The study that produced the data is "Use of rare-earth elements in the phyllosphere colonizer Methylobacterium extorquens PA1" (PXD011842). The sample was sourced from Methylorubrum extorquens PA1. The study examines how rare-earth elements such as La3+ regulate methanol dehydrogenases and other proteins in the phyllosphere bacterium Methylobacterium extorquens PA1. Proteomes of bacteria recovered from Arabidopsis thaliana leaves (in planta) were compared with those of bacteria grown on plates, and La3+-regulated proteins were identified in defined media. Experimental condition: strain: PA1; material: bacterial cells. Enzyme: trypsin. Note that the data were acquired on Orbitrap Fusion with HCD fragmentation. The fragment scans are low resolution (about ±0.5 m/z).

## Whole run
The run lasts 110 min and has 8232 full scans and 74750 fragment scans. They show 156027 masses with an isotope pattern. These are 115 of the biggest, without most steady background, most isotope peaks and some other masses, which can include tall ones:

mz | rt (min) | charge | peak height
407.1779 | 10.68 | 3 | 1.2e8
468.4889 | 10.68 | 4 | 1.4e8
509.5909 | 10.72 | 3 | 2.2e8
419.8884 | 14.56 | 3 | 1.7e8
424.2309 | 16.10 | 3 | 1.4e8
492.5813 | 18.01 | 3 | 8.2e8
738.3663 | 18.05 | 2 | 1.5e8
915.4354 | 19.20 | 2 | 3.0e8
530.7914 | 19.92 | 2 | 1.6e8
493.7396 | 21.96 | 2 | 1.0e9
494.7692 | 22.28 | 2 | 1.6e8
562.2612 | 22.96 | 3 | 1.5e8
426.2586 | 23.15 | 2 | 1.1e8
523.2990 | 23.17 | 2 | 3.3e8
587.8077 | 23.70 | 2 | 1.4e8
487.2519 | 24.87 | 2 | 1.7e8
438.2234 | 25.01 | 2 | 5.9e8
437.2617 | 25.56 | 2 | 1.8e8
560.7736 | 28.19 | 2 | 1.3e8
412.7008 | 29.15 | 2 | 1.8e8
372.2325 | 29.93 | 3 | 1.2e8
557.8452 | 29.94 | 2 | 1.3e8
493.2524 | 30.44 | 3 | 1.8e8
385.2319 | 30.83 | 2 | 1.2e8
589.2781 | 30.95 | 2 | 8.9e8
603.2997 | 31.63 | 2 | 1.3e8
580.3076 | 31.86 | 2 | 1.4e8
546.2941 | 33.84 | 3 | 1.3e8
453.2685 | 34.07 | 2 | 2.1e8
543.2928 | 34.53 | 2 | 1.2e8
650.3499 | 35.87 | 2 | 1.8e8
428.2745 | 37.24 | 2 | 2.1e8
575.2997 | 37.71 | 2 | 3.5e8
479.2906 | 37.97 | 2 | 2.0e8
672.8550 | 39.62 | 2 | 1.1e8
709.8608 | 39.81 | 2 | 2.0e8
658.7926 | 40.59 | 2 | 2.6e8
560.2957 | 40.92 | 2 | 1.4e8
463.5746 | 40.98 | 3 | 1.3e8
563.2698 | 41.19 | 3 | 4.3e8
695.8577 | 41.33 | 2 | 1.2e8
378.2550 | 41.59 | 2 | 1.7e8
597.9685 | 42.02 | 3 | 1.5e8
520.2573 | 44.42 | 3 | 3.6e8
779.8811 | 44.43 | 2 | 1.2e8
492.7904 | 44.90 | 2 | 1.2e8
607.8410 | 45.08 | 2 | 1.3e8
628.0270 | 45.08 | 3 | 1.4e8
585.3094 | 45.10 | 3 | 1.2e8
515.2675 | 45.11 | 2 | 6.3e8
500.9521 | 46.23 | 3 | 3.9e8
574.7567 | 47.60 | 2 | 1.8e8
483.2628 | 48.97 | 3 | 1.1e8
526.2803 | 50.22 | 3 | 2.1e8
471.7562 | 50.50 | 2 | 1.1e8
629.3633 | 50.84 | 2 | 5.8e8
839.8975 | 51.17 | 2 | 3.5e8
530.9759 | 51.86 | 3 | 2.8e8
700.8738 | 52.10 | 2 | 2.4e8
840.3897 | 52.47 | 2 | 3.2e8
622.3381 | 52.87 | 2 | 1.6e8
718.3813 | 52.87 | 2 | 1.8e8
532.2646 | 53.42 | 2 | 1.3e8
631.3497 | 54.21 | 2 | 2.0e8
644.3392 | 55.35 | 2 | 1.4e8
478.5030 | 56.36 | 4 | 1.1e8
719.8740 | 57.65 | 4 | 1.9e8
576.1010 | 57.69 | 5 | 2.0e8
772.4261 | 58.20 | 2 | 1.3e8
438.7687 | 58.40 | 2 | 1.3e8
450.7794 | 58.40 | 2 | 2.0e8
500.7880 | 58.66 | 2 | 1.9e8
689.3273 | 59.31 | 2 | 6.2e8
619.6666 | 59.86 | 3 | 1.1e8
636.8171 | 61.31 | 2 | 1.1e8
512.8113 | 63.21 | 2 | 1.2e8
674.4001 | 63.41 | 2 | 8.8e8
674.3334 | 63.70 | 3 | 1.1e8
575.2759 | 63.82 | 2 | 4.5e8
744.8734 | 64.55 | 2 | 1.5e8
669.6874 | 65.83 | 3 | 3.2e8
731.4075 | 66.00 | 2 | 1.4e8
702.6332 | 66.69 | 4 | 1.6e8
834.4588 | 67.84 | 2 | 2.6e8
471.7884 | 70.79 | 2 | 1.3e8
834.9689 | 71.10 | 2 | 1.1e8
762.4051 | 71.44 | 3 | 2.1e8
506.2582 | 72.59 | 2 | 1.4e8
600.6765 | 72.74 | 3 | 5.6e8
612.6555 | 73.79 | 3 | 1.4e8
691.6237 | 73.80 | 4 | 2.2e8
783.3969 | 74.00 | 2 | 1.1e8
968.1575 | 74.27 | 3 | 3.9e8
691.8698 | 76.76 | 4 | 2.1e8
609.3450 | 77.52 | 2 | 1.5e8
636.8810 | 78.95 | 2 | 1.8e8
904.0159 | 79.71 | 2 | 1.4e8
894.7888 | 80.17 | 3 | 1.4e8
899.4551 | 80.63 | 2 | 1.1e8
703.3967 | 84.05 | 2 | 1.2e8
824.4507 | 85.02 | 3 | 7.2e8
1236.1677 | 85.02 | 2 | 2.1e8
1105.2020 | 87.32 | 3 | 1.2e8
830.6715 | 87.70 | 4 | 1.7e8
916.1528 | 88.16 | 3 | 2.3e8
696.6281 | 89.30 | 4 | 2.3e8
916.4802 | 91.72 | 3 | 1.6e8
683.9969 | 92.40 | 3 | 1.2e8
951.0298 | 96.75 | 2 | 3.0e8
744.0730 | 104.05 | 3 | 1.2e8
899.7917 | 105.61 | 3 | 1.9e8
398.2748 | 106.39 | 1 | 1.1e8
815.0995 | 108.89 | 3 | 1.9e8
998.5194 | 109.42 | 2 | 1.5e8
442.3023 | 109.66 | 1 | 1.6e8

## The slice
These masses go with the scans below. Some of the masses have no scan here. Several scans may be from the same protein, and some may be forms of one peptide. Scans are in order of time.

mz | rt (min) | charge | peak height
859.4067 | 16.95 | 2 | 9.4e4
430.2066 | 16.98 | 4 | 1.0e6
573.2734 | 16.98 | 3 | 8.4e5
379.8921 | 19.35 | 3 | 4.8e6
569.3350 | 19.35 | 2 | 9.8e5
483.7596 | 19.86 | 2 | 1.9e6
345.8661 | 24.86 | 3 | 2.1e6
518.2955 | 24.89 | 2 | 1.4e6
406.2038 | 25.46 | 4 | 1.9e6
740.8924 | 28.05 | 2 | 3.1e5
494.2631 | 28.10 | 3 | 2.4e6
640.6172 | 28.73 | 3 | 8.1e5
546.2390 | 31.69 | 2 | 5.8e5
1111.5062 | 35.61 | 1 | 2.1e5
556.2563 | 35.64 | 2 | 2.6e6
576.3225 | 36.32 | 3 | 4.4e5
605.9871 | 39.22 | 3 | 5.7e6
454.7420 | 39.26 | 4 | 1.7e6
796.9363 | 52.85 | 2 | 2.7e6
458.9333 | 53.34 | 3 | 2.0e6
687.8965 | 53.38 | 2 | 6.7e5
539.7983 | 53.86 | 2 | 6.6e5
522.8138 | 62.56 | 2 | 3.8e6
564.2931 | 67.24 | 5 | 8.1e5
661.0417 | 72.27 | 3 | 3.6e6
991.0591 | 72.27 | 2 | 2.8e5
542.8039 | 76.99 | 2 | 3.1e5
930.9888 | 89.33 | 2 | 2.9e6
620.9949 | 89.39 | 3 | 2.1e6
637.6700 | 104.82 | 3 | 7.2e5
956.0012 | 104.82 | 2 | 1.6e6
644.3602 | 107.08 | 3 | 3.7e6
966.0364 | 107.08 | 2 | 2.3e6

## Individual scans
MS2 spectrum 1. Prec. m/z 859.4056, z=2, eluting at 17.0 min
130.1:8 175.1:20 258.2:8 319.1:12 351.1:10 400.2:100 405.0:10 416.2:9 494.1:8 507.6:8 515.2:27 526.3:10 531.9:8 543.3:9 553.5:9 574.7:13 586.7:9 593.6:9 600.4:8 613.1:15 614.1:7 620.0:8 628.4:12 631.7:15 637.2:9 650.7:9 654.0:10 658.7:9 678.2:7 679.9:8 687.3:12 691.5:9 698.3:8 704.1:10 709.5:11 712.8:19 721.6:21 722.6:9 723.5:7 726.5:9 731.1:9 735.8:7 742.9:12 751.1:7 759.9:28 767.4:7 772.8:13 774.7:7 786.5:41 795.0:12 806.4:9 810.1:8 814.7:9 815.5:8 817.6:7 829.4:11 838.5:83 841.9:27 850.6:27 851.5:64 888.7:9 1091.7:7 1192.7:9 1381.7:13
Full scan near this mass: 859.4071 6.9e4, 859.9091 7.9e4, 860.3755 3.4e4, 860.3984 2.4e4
What each peak is: 130.1 y1-NH3, 258.2 y2-H2O, 319.1 b3-H2O, 526.3 y4, 654.0 y11-H2O^2, 691.5 y12^2, 751.1 y13-H2O^2, 759.9 y13^2, 786.5 b14^2, 850.6 parent-H2O^2, 1091.7 b10, 1192.7 b11, 1381.7 y12
Best match: AQHGGRNPSWTSYEK
Estimated confidence: 90%
Protein: PrkA family serine protein kinase (BK022_07615, A0A1S1P685, Methylorubrum extorquens)

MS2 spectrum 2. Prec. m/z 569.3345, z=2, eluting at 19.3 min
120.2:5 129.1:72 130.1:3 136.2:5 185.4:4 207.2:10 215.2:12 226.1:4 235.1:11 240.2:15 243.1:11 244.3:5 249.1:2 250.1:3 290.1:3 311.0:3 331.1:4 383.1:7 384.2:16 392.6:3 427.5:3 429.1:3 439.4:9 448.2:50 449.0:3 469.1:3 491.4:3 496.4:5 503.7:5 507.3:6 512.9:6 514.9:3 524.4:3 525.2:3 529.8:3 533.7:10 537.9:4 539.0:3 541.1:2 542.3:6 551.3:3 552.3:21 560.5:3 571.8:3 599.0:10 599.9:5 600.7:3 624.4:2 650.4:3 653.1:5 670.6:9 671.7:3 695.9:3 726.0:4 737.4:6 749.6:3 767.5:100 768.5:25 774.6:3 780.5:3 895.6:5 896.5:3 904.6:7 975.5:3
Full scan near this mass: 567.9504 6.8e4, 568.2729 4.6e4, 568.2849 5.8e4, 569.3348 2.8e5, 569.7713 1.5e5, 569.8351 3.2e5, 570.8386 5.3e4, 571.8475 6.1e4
What each peak is: 129.1 y1-H2O, 215.2 a2, 243.1 b2, 384.2 y8^2, 448.2 y9^2, 542.3 y5, 670.6 y7, 671.7 y7 13C, 767.5 y8, 768.5 y8 13C, 780.5 b8, 895.6 y9, 896.5 y9 13C
Best match: IEKPAGIANPK
Estimated confidence: 99%
Protein: PrkA family serine protein kinase (BK022_07615, A0A1S1P685, Methylorubrum extorquens)

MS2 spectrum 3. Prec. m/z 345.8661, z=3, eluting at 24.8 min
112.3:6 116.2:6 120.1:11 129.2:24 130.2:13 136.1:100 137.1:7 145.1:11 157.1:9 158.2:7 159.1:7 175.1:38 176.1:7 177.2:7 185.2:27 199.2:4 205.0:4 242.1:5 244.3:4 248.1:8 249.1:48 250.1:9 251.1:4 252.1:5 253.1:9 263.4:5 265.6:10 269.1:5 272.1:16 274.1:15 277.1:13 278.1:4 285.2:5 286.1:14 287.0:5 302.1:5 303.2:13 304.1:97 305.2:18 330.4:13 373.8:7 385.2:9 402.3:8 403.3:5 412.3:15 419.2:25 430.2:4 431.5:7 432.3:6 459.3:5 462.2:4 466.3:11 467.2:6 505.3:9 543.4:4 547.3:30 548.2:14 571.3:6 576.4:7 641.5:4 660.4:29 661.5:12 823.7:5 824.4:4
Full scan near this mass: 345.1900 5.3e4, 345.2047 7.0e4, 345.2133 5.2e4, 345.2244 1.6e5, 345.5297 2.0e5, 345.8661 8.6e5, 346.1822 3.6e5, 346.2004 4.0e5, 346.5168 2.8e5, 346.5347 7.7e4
What each peak is: 136.1 Y immonium, 157.1 y1-H2O, 175.1 y1, 185.2 a2, 274.1 y4^2, 286.1 y2-H2O, 304.1 y2, 402.3 y3-NH3, 412.3 y6^2, 419.2 y3, 431.5 b7^2, 547.3 y4, 548.2 y4 13C, 660.4 y5, 661.5 y5 13C
Best match: VLYLKDER
Estimated confidence: 99%
Protein: DNA gyrase subunit B (gyrB, A0A2N9ARK0, Methylorubrum extorquens)

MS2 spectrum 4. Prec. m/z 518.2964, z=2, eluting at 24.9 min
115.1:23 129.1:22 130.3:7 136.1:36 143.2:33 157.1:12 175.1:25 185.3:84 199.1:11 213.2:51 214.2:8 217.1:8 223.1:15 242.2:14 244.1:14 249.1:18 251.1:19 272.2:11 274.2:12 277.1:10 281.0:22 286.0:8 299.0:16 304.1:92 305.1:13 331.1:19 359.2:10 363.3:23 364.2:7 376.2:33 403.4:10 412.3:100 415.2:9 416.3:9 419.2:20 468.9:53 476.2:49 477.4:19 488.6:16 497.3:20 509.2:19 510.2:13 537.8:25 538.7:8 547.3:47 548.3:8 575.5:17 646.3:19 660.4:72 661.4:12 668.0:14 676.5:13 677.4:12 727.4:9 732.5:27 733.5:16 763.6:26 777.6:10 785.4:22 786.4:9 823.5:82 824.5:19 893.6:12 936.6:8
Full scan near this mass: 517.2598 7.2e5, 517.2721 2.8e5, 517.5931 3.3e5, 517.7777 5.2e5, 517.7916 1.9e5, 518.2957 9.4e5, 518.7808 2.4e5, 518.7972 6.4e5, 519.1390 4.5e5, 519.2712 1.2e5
The same neutral mass as scan 3, in a different charge state and at about the same time. The peaks in common include scan 3's y1, y2, y3, y4, y4^2, y5 and y6^2.
What each peak is: 136.1 Y immonium, 157.1 y1-H2O, 175.1 y1, 185.3 a2, 213.2 b2, 274.2 y4^2, 304.1 y2, 376.2 b3, 412.3 y6^2, 419.2 y3, 468.9 y7^2, 509.2 parent-H2O^2, 547.3 y4, 548.3 y4 13C, 660.4 y5, 661.4 y5 13C, 732.5 b6, 733.5 b6 13C, 823.5 y6, 824.5 y6 13C, 936.6 y7
Best match: VLYLKDER
Estimated confidence: 99%
Protein: DNA gyrase subunit B (gyrB, A0A2N9ARK0, Methylorubrum extorquens)

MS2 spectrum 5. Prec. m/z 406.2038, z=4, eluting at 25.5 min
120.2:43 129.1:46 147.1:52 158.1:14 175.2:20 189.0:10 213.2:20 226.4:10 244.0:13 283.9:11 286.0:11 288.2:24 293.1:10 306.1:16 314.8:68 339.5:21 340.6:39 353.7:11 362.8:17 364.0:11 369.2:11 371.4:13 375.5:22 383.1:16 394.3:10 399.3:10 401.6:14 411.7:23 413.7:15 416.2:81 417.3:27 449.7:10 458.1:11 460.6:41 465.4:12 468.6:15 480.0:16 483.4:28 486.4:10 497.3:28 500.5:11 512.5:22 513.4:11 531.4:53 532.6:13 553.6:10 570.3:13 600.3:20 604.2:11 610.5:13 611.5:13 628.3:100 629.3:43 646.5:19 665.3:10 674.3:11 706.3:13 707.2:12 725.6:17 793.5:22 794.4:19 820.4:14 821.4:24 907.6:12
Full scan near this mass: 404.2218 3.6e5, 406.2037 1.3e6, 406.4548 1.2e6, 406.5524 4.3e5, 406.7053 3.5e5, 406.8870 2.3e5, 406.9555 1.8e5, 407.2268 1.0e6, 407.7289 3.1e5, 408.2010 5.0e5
What each peak is: 120.2 F immonium, 147.1 a2, 175.2 y1 or b2, 288.2 y2, 314.8 y5^2, 399.3 y3-NH3, 416.2 y3, 417.3 y3 13C, 483.4 b13^3 or y12^3, 531.4 y4, 532.6 y4 13C, 628.3 y5, 629.3 y5 13C, 674.3 y11^2
Best match: SSTDREGFNPDKLR
Estimated confidence: 99%
Protein: DNA gyrase subunit B (gyrB, A0A2N9ARK0, Methylorubrum extorquens)

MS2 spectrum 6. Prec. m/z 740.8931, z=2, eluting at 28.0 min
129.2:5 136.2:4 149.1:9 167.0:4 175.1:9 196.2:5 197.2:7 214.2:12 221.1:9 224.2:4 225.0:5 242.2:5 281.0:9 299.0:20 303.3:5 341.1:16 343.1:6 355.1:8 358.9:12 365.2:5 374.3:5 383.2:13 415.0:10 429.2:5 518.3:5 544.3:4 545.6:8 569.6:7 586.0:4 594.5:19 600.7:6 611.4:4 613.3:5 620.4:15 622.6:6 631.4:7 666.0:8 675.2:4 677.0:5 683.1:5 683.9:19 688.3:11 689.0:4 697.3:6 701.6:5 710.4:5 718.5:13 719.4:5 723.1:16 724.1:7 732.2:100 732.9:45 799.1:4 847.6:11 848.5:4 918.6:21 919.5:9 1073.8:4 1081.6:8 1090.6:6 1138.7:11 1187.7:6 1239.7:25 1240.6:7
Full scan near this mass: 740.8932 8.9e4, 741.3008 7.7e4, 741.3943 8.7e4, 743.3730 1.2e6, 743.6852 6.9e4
What each peak is: 136.2 Y immonium, 175.1 y1, 214.2 a2, 224.2 b2-H2O, 242.2 b2, 303.3 y2, 374.3 y3, 383.2 b4-NH3, 544.3 y5, 620.4 y12^2, 631.4 y6, 677.0 y13^2, 718.5 y7, 719.4 y7 13C, 732.2 parent-H2O^2, 732.9 parent-NH3^2, 847.6 y8, 848.5 y8 13C, 918.6 y9, 919.5 y9 13C, 1081.6 y10, 1090.6 b11-NH3, 1138.7 y11, 1239.7 y12, 1240.6 y12 13C
Best match: QLTGYAESSGIAKR
Estimated confidence: 99%
Protein: DNA gyrase subunit B (gyrB, A0A2N9ARK0, Methylorubrum extorquens)

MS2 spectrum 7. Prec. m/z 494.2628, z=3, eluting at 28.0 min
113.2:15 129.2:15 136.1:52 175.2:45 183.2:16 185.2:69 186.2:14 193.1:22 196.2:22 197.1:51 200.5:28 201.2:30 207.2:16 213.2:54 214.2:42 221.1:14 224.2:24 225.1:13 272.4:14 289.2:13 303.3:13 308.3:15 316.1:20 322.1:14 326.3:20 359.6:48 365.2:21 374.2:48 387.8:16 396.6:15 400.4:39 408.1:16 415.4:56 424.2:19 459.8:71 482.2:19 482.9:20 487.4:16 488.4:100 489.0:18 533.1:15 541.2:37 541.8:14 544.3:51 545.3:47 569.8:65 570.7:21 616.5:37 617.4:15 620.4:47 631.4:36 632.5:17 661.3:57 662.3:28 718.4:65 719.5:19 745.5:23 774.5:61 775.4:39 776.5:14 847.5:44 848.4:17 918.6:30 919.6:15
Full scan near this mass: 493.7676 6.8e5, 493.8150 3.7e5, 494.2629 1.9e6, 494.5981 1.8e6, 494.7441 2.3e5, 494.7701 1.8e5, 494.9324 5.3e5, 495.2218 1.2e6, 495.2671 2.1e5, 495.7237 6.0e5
The same neutral mass as scan 6, at another charge and at about the same time. Shared peaks include scan 6's y2, y3, y5, y6, y7, y8, y9 and y12^2.
What each peak is: 136.1 Y immonium, 175.2 y1, 224.2 b2-H2O, 303.3 y2, 359.6 y7^2, 374.2 y3, 424.2 y8^2, 459.8 y9^2, 487.4 y4, 488.4 parent-H2O^3, 541.2 y10^2, 544.3 y5, 569.8 y11^2, 620.4 y12^2, 631.4 y6, 632.5 y6 13C, 718.4 y7, 719.5 y7 13C, 847.5 y8, 848.4 y8 13C, 918.6 y9, 919.6 y9 13C
Best match: QLTGYAESSGIAKR
Estimated confidence: 99%
Protein: DNA gyrase subunit B (gyrB, A0A2N9ARK0, Methylorubrum extorquens)

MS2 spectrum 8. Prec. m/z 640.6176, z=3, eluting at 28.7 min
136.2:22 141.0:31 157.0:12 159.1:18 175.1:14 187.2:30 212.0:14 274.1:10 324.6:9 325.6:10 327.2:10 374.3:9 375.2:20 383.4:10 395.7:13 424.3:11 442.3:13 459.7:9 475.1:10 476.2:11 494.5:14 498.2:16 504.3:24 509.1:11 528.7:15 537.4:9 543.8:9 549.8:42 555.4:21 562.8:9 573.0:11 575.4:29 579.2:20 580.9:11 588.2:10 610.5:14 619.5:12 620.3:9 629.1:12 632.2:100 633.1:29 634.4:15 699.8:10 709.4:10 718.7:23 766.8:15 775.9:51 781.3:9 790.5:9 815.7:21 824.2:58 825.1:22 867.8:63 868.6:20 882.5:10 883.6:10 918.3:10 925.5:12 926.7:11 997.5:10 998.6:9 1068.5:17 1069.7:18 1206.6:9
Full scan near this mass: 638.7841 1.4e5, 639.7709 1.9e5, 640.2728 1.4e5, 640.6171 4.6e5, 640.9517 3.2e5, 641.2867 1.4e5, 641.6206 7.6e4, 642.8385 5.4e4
What each peak is: 136.2 Y immonium, 159.1 a2, 175.1 y1, 187.2 b2, 274.1 b3, 375.2 y3, 504.3 y4, 549.8 y15^3, 575.4 y5, 632.2 y6, 633.1 y6 13C, 699.8 b14-H2O^2, 718.7 y13^2, 824.2 y15^2, 867.8 y16^2, 882.5 y8, 997.5 y9, 1068.5 y10
Best match: ADSPNTEHADSYGAESIR
Estimated confidence: 99%
Protein: DNA gyrase subunit B (gyrB, A0A2N9ARK0, Methylorubrum extorquens)

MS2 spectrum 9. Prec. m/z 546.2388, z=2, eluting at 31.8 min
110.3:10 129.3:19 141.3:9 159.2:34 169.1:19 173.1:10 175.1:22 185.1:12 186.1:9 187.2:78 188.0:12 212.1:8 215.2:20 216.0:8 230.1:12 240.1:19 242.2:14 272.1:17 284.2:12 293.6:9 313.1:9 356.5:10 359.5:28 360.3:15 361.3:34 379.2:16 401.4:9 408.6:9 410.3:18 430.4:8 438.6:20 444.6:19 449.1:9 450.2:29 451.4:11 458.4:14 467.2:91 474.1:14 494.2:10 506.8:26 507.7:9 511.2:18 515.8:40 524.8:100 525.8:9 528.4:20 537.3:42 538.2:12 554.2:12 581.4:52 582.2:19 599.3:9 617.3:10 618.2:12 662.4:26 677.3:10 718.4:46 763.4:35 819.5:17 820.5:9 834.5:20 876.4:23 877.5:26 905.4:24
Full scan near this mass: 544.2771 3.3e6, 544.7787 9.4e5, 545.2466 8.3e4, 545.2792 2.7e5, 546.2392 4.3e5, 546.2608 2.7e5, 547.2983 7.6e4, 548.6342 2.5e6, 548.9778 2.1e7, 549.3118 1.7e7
What each peak is: 110.3 H immonium, 159.2 b1, 175.1 y1, 361.3 y3-H2O, 379.2 y3, 410.3 y7^2, 450.2 y4, 467.2 y9^2, 511.2 b5, 537.3 parent-H2O^2, 581.4 y5, 582.2 y5 13C, 718.4 y6, 819.5 y7, 820.5 y7 13C, 876.4 y8
Best match: (+43.01)-DGGTHMAGFR
Estimated confidence: 85%
Protein: DNA gyrase subunit B (gyrB, A0A2N9ARK0, Methylorubrum extorquens)

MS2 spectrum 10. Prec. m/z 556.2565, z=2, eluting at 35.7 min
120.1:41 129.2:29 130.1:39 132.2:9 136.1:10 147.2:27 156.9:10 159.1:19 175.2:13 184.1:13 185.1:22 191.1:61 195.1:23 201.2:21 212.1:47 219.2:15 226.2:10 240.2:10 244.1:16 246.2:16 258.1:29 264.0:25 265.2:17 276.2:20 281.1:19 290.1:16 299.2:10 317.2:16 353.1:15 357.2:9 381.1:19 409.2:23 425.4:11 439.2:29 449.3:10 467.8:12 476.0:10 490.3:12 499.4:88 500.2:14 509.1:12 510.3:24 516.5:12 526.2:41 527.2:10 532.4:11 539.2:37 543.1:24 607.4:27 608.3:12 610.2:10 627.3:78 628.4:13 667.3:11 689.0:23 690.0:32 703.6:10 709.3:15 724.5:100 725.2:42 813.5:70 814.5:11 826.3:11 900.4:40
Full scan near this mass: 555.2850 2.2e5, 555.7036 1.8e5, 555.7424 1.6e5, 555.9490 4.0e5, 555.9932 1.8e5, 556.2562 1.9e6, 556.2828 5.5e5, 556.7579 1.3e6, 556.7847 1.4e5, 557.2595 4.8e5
What each peak is: 130.1 y1-NH3, 136.1 Y immonium, 147.2 y1, 159.1 W immonium, 184.1 a2, 195.1 b2-NH3, 212.1 b2, 276.2 y2, 281.1 b3-H2O, 299.2 b3, 439.2 y3, 499.4 y8^2, 526.2 y4, 527.2 y4 13C, 627.3 y5, 628.4 y5 13C, 813.5 y6, 814.5 y6 13C, 900.4 y7
Best match: NPSWTSYEK
Estimated confidence: 99%
Protein: PrkA family serine protein kinase (BK022_07615, A0A1S1P685, Methylorubrum extorquens)

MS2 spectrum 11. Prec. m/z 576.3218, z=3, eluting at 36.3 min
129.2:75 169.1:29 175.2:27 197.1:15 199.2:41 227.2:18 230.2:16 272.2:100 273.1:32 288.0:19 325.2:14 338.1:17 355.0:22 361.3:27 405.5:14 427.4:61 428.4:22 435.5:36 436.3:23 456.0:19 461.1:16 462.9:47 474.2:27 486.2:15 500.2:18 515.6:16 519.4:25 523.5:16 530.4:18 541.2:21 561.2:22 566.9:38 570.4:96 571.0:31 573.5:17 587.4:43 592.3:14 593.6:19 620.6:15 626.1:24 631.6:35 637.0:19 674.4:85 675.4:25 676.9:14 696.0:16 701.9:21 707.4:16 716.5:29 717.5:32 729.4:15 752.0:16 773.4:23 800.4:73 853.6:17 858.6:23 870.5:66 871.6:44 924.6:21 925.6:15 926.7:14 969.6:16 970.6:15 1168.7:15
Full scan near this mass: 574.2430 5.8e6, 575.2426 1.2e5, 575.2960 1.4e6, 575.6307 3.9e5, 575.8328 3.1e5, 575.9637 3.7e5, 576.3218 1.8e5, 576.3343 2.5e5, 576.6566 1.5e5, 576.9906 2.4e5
What each peak is: 175.2 y1, 325.2 b3, 361.3 y3, 435.5 y8^2, 474.2 y4, 500.2 y9^2, 570.4 parent-H2O^3, 573.5 y5, 674.4 y6, 675.4 y6 13C, 701.9 y13^2, 729.4 b7, 773.4 y7, 800.4 y15^2, 870.5 y8, 871.6 y8 13C
Best match: KPVDGMTKPVTVLGER
Estimated confidence: 99%
Protein: DNA gyrase subunit B (gyrB, A0A2N9ARK0, Methylorubrum extorquens)

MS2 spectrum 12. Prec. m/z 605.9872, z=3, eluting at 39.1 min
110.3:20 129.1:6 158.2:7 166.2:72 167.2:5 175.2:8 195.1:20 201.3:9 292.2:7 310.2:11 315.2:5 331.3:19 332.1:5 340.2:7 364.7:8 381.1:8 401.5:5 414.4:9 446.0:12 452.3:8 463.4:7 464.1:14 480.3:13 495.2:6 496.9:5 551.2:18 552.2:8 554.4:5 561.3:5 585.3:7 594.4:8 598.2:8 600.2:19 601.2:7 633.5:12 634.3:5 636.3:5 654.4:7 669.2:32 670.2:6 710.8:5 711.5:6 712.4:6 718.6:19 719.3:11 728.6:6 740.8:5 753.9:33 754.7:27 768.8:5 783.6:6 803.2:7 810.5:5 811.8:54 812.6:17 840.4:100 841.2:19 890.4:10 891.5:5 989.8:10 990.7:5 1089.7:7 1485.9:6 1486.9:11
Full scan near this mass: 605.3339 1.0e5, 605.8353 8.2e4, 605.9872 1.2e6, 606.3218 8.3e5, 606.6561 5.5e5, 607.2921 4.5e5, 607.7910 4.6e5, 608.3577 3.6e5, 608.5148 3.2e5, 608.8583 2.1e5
What each peak is: 158.2 y1-NH3, 166.2 y2^2, 175.2 y1, 195.1 b2, 310.2 b3, 331.3 y2, 364.7 y7^2, 381.1 b4, 414.4 y8^2, 446.0 b9^2, 452.3 a5, 464.1 y9^2, 480.3 b5, 495.2 b10^2, 551.2 b6, 552.2 b6 13C, 600.2 parent-H2O^3, 633.5 y12^2, 654.4 y6-NH3, 669.2 y13^2, 711.5 y7-NH3, 718.6 y14^2, 753.9 y15^2, 810.5 y8-NH3, 811.8 y16^2, 840.4 y17^2, 890.4 b9, 891.5 b9 13C, 1485.9 b16
Best match: HGDAVAPLEVVGPAGDRR
Estimated confidence: 99%
Protein: DNA gyrase subunit B (gyrB, A0A2N9ARK0, Methylorubrum extorquens)

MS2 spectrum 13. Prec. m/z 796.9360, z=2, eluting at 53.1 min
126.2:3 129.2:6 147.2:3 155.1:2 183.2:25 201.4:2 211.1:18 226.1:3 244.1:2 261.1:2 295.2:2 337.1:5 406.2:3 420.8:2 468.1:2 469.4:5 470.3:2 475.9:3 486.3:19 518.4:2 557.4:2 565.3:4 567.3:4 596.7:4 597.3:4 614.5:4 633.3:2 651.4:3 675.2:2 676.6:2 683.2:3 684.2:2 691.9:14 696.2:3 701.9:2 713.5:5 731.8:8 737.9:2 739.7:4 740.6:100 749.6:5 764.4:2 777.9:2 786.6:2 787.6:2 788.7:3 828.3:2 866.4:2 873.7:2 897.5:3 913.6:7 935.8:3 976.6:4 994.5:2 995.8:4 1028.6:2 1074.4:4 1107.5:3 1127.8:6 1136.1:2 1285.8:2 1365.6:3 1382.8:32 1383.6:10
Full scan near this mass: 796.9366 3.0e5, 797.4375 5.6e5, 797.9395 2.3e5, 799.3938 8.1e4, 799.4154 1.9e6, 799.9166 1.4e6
What each peak is: 129.2 y1-H2O, 147.2 y1, 183.2 a2, 211.1 b2, 244.1 y2-NH3, 261.1 y2, 469.4 y4-NH3, 486.3 y4, 565.3 b6, 597.3 y5-NH3, 614.5 y5, 691.9 y13^2, 713.5 y6, 731.8 y14-H2O^2, 740.6 y14^2, 749.6 b8-H2O, 913.6 y8, 1028.6 y9, 1107.5 b11, 1127.8 y10, 1285.8 y12, 1382.8 y13, 1383.6 y13 13C
Best match: LPPGTVDSLVQPQNK
Estimated confidence: 99%
Protein: Fasciclin domain-containing protein (KEC54_20450, A0AAX3WFJ7, Methylorubrum extorquens)

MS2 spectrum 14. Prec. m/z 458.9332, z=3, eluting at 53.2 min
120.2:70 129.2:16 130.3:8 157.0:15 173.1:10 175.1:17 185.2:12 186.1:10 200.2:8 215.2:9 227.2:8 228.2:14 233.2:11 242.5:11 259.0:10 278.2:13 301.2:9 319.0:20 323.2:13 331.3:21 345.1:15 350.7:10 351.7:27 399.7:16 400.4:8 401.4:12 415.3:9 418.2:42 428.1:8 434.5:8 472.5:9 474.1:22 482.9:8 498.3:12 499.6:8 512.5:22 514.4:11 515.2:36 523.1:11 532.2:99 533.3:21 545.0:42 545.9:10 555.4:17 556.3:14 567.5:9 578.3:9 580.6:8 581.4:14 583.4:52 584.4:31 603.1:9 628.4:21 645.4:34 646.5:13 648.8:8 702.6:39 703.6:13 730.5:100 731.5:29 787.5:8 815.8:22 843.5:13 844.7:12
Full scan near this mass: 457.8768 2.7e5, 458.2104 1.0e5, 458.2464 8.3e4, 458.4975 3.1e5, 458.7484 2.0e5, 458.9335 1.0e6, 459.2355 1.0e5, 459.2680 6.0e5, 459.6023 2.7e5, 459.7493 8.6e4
What each peak is: 120.2 F immonium, 175.1 y1, 200.2 b3^2, 323.2 y6^2, 331.3 y3, 418.2 y4, 512.5 b4, 523.1 b9^2, 532.2 y5, 533.3 y5 13C, 555.4 a5, 583.4 b5, 645.4 y6, 646.5 y6 13C, 730.5 b6, 731.5 b6 13C, 843.5 b7
Best match: LRELAFLNSGVR
Estimated confidence: 99%
Protein: DNA gyrase subunit B (gyrB, A0A2N9ARK0, Methylorubrum extorquens)

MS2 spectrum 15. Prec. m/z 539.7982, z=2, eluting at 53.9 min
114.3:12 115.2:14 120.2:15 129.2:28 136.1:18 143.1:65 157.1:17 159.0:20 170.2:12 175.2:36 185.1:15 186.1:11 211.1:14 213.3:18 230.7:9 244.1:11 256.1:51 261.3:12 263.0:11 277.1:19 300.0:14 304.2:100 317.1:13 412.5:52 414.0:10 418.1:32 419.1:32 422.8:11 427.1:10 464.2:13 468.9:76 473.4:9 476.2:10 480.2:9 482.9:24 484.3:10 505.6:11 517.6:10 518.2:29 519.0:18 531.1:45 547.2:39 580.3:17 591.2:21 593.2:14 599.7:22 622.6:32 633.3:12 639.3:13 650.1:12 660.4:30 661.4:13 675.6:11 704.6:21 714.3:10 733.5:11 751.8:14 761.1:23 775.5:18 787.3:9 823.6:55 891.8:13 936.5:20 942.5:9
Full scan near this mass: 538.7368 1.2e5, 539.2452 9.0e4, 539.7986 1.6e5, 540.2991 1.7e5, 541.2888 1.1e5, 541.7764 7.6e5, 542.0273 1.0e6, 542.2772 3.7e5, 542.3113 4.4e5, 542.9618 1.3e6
Relative to scan 4, the neutral mass is about 43.00 Da heavier. Shared peaks include scan 4's y1, y2, y4, y5, y6, y6^2, y7 and y7^2. Shifted by that mass: that scan's b2 to 256.1, b6 to 775.5.
What each peak is: 136.1 Y immonium, 143.1 b1, 157.1 y1-H2O, 175.2 y1, 256.1 b2, 304.2 y2, 412.5 y6^2, 419.1 y3 or b3, 468.9 y7^2, 531.1 parent-H2O^2, 547.2 y4, 660.4 y5, 661.4 y5 13C, 775.5 b6, 823.6 y6, 936.5 y7
Best match: (+43.01)-VLYLKDER
Estimated confidence: 85%
Protein: DNA gyrase subunit B (gyrB, A0A2N9ARK0, Methylorubrum extorquens)

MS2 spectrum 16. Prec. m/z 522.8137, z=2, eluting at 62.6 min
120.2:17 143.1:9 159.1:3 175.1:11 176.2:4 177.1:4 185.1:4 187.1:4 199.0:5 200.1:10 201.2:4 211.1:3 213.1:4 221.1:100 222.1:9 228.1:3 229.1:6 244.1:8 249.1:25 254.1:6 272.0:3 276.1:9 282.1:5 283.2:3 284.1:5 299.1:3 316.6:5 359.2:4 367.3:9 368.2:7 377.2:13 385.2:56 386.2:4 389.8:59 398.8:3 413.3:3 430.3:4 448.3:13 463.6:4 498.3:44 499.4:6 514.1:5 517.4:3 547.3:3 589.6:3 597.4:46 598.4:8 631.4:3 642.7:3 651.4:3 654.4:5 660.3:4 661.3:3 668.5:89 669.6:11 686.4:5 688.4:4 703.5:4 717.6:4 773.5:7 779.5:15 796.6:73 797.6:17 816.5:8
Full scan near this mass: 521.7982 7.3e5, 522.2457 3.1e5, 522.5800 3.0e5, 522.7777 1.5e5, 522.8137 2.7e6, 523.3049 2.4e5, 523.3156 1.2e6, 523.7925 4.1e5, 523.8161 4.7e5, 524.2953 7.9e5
What each peak is: 120.2 F immonium, 175.1 y1, 221.1 a2, 249.1 b2, 359.2 b3-H2O, 367.3 y3-H2O, 377.2 b3, 385.2 y3, 386.2 y3 13C, 430.3 b4-H2O, 448.3 b4, 498.3 y4, 499.4 y4 13C, 547.3 b5, 597.4 y5, 598.4 y5 13C, 668.5 y6, 669.6 y6 13C, 779.5 y7-NH3, 796.6 y7, 797.6 y7 13C
Best match: TFQAVLPLR
Estimated confidence: 99%
Protein: DNA gyrase subunit B (gyrB, A0A2N9ARK0, Methylorubrum extorquens)

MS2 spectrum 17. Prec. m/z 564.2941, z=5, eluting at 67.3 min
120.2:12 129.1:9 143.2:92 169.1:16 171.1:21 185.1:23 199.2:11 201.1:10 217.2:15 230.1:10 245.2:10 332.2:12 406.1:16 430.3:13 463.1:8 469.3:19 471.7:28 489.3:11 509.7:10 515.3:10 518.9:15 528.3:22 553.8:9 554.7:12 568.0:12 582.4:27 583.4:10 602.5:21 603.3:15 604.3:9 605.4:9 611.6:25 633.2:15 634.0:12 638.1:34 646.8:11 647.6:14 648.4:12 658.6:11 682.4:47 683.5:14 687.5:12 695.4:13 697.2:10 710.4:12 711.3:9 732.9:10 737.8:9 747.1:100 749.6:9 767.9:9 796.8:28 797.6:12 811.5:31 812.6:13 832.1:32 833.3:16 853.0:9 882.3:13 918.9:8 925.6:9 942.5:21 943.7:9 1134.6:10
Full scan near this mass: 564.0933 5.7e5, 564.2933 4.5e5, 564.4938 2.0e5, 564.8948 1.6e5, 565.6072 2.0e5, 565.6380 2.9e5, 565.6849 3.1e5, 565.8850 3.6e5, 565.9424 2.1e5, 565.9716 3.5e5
What each peak is: 129.1 y1-H2O, 143.2 a2, 171.1 b2, 332.2 y4, 469.3 y5, 528.3 y10^2, 582.4 y6, 583.4 y6 13C, 687.5 b13-H2O^2, 710.4 y7, 811.5 y8, 812.6 y8 13C, 832.1 b16^2, 942.5 y9
Best match: GIPTDIHREEGVSAAEVIMTQLHAGGK selected as M+1
Estimated confidence: 90%
Protein: DNA gyrase subunit B (gyrB, A0A2N9ARK0, Methylorubrum extorquens)

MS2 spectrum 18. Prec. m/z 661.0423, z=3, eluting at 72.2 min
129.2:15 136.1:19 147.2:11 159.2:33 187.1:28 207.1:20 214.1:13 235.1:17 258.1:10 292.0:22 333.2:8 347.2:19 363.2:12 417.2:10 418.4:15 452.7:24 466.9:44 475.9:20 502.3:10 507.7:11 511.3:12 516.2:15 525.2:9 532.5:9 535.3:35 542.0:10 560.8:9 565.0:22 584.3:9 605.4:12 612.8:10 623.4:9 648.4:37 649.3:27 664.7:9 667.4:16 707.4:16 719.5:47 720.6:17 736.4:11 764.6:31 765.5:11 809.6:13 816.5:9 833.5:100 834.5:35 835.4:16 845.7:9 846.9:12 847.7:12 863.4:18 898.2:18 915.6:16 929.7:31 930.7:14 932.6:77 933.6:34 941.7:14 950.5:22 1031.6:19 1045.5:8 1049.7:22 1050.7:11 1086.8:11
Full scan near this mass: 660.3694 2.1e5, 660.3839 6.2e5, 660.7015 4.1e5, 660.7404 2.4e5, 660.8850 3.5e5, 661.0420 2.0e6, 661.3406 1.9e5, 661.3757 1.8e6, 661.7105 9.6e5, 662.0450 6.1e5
What each peak is: 147.2 y1, 159.2 a2, 187.1 b2, 347.2 y3, 466.9 y9^2 or b11-H2O^2, 475.9 b11^2, 535.3 y5, 648.4 y6, 667.4 b15^2, 707.4 b8, 719.5 y7, 720.6 y7 13C, 736.4 a9, 764.6 b9, 765.5 b9 13C, 816.5 y8-NH3, 833.5 y8, 834.5 y8 13C, 863.4 b10, 898.2 y19^2, 915.6 y9-NH3, 932.6 y9, 933.6 y9 13C, 941.7 y20^2, 950.5 b11, 1031.6 y10
Best match: VSGGLHGVGVSVVNALSTSLK
Estimated confidence: 99%
Protein: DNA gyrase subunit B (gyrB, A0A2N9ARK0, Methylorubrum extorquens)

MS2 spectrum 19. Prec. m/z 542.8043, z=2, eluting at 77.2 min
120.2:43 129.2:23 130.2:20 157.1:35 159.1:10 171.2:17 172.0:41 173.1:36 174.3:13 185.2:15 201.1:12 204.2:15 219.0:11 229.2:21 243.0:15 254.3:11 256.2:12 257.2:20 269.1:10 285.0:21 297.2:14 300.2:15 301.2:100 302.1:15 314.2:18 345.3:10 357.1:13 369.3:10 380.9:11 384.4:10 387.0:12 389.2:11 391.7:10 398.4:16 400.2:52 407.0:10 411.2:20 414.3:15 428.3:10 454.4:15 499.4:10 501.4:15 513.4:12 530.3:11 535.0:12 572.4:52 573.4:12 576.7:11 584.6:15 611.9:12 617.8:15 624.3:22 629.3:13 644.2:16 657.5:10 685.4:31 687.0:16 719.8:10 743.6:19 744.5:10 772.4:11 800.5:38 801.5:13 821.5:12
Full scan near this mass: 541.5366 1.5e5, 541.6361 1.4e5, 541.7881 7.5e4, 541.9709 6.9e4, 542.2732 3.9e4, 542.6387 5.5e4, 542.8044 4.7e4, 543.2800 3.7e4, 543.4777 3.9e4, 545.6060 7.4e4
What each peak is: 172.0 b2, 204.2 y2, 257.2 a3, 285.0 b3, 301.2 y3, 400.2 b4, 414.3 y4, 501.4 y5, 572.4 y6, 573.4 y6 13C, 685.4 y7, 800.5 y8, 801.5 y8 13C
Best match: (+43.01)-GALDIASLPGK
Estimated confidence: 85%
Protein: DNA gyrase subunit B (gyrB, A0A2N9ARK0, Methylorubrum extorquens)

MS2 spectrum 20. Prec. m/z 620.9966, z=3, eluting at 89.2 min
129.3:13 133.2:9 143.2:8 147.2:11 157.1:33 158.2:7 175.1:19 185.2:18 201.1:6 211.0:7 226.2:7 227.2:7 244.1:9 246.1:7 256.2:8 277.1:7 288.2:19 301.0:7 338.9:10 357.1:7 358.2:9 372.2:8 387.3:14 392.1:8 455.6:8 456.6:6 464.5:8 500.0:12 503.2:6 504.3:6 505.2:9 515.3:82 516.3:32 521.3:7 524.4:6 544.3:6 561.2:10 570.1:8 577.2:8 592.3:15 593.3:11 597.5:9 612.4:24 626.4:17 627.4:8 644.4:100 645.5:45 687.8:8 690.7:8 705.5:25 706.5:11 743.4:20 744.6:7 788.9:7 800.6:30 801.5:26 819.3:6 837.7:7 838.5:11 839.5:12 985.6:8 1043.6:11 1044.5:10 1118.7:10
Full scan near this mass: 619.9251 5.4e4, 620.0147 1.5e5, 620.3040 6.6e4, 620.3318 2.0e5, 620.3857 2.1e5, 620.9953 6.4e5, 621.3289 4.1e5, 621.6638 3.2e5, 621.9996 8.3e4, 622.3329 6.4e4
What each peak is: 157.1 a2 or y1-H2O, 175.1 y1, 185.2 b2, 288.2 y2, 372.2 y7^2, 387.3 y3, 515.3 y5, 516.3 y5 13C, 592.3 b5, 626.4 y6-H2O or y12-H2O^2, 644.4 y6, 645.5 y6 13C, 705.5 b6, 706.5 b6 13C, 743.4 y7, 744.6 y7 13C, 800.6 y8, 1043.6 y10, 1118.7 b10
Best match: ALEDYLIDQGVEGAVLR
Estimated confidence: 99%
Protein: DNA gyrase subunit B (gyrB, A0A2N9ARK0, Methylorubrum extorquens)

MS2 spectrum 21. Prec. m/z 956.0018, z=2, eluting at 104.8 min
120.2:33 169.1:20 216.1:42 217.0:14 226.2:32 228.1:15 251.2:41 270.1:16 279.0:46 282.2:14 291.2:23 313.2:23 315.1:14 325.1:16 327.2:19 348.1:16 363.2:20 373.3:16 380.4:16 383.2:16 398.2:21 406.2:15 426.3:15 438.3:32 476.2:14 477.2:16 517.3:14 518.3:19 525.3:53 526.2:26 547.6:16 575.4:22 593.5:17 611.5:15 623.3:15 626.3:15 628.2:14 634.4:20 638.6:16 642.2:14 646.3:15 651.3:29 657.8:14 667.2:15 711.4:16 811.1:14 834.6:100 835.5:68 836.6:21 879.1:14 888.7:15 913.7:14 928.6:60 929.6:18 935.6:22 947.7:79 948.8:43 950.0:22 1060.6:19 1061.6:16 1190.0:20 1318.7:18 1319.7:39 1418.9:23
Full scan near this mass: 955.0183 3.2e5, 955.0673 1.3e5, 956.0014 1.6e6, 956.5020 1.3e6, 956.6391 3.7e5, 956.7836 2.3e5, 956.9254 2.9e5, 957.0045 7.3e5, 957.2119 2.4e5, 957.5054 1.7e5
What each peak is: 120.2 F immonium, 251.2 a2, 279.0 b2, 291.2 y3, 348.1 b3-H2O, 438.3 y4, 476.2 b4-H2O, 477.2 b4-NH3, 525.3 y5, 575.4 b5-H2O, 834.6 y8, 835.5 y8 13C, 947.7 y9, 948.8 y9 13C, 1060.6 y10, 1061.6 y10 13C, 1318.7 y12
Best match: MFSQVEELLPVISFGSK
Estimated confidence: 99%
Protein: PrkA family serine protein kinase (BK022_07615, A0A1S1P685, Methylorubrum extorquens)

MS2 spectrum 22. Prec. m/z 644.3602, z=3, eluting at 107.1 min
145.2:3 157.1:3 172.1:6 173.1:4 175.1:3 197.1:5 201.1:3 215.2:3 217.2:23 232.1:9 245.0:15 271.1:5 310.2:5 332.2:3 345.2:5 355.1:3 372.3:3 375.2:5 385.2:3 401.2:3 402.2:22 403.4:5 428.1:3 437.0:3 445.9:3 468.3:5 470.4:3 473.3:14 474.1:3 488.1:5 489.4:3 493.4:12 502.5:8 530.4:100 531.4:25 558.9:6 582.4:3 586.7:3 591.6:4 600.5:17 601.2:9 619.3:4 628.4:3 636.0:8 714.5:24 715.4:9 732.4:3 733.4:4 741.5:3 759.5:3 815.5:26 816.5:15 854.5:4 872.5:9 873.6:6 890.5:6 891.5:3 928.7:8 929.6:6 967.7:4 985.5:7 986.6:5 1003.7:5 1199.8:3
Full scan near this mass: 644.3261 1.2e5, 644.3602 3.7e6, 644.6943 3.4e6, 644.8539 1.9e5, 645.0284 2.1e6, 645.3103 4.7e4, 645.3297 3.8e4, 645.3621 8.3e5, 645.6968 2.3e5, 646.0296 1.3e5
What each peak is: 175.1 y1, 217.2 a2, 232.1 y2, 245.0 b2, 332.2 b3, 345.2 y3, 385.2 y4-NH3, 401.2 b4-H2O, 402.2 y4, 403.4 y4 13C, 473.3 y5, 474.1 y5 13C, 493.4 b10-H2O^2, 502.5 b10^2, 530.4 y6, 531.4 y6 13C, 558.9 b11^2, 600.5 y13^2 or b12-H2O^2, 619.3 b6, 636.0 b13-H2O^2, 714.5 y8, 715.4 y8 13C, 732.4 b7, 815.5 y9, 816.5 y9 13C, 872.5 b9-H2O, 873.6 b9-H2O 13C, 890.5 b9, 891.5 b9 13C, 928.7 y10, 985.5 b10-H2O, 986.6 b10-H2O 13C, 1003.7 b10, 1199.8 y13
Best match: MLSSAEIGTLITALGAGIGR
Estimated confidence: 99%
Protein: DNA gyrase subunit B (gyrB, A0A2N9ARK0, Methylorubrum extorquens)

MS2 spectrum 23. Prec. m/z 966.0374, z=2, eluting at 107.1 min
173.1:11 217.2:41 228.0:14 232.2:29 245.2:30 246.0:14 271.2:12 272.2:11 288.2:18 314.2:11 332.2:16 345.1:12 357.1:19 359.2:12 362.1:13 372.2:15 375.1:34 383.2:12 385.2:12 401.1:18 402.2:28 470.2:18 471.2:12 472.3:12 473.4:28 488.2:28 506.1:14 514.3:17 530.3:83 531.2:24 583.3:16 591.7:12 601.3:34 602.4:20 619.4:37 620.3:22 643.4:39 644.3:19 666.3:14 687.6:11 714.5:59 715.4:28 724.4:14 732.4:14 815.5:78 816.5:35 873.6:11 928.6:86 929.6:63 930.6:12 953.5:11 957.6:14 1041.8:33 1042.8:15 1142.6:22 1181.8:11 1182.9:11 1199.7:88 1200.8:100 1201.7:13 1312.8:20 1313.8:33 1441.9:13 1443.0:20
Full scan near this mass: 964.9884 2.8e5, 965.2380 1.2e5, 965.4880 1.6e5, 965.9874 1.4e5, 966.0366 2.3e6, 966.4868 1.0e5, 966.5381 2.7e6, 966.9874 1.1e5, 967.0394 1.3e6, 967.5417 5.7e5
Same neutral mass as scan 22, at another charge and at about the same time. The peaks in common include that scan's y2, y4, y5, y6, y8, y9, y10 and y13.
What each peak is: 217.2 a2, 232.2 y2, 245.2 b2, 314.2 b3-H2O, 332.2 b3, 385.2 y4-NH3, 402.2 y4, 472.3 b5-H2O, 473.4 y5, 530.3 y6, 531.2 y6 13C, 601.3 b6-H2O, 619.4 b6, 643.4 y7, 644.3 y7 13C, 714.5 y8, 715.4 y8 13C, 732.4 b7, 815.5 y9, 816.5 y9 13C, 928.6 y10, 929.6 y10 13C, 1041.8 y11, 1042.8 y11 13C, 1142.6 y12, 1181.8 y13-H2O, 1199.7 y13, 1312.8 y14, 1441.9 y15
Best match: MLSSAEIGTLITALGAGIGR
Estimated confidence: 99%
Protein: DNA gyrase subunit B (gyrB, A0A2N9ARK0, Methylorubrum extorquens)

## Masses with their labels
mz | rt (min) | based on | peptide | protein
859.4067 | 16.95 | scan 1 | AQHGGRNPSWTSYEK | PrkA family serine protein kinase (A0A1S1P685)
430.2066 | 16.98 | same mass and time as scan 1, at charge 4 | AQHGGRNPSWTSYEK | PrkA family serine protein kinase (A0A1S1P685)
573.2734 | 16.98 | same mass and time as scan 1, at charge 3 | AQHGGRNPSWTSYEK | PrkA family serine protein kinase (A0A1S1P685)
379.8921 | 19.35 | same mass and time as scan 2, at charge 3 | IEKPAGIANPK | PrkA family serine protein kinase (A0A1S1P685)
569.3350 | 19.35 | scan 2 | IEKPAGIANPK | PrkA family serine protein kinase (A0A1S1P685)
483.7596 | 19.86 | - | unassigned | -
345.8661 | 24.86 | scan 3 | VLYLKDER | gyrB
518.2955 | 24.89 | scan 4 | VLYLKDER | gyrB
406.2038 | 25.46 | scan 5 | SSTDREGFNPDKLR | gyrB
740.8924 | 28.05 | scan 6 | QLTGYAESSGIAKR | gyrB
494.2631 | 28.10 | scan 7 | QLTGYAESSGIAKR | gyrB
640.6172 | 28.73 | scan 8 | ADSPNTEHADSYGAESIR | gyrB
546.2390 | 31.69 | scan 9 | (+43.01)-DGGTHMAGFR | gyrB
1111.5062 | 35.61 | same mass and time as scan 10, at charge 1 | NPSWTSYEK | PrkA family serine protein kinase (A0A1S1P685)
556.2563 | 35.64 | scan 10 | NPSWTSYEK | PrkA family serine protein kinase (A0A1S1P685)
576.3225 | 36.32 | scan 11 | KPVDGMTKPVTVLGER | gyrB
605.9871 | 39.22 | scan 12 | HGDAVAPLEVVGPAGDRR | gyrB
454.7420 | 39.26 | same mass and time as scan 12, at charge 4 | HGDAVAPLEVVGPAGDRR | gyrB
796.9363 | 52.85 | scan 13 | LPPGTVDSLVQPQNK | Fasciclin domain-containing protein (A0AAX3WFJ7)
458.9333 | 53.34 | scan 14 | LRELAFLNSGVR | gyrB
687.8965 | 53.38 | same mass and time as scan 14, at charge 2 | LRELAFLNSGVR | gyrB
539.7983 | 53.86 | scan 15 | (+43.01)-VLYLKDER | gyrB
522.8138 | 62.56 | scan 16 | TFQAVLPLR | gyrB
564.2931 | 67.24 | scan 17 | GIPTDIHREEGVSAAEVIMTQLHAGGK selected as M+1 | gyrB
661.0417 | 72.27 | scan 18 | VSGGLHGVGVSVVNALSTSLK | gyrB
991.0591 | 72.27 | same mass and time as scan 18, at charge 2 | VSGGLHGVGVSVVNALSTSLK | gyrB
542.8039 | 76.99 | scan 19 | (+43.01)-GALDIASLPGK | gyrB
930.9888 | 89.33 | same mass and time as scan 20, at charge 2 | ALEDYLIDQGVEGAVLR | gyrB
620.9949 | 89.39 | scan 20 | ALEDYLIDQGVEGAVLR | gyrB
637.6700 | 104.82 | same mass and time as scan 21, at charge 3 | MFSQVEELLPVISFGSK | PrkA family serine protein kinase (A0A1S1P685)
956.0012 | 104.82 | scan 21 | MFSQVEELLPVISFGSK | PrkA family serine protein kinase (A0A1S1P685)
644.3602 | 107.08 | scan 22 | MLSSAEIGTLITALGAGIGR | gyrB
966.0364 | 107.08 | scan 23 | MLSSAEIGTLITALGAGIGR | gyrB

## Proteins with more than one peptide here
- Scans 1, 2, 10 and 21: 4 peptides of PrkA family serine protein kinase (BK022_07615, A0A1S1P685, Methylorubrum extorquens). These scans cover residues 546-556, 571-585 and 594-610 of its 650 residues.
- Scans 3, 4, 5, 6, 7, 8, 9, 11, 12, 14, 15, 16, 17, 18, 19, 20, 22 and 23: 14 peptides of DNA gyrase subunit B (gyrB, A0A2N9ARK0, Methylorubrum extorquens). These scans cover residues 2-19, 85-111, 119-139, 155-172, 199-210, 244-259, 289-298, 304-317, 408-418, 451-459, 473-506 and 560-584 of its 815 residues.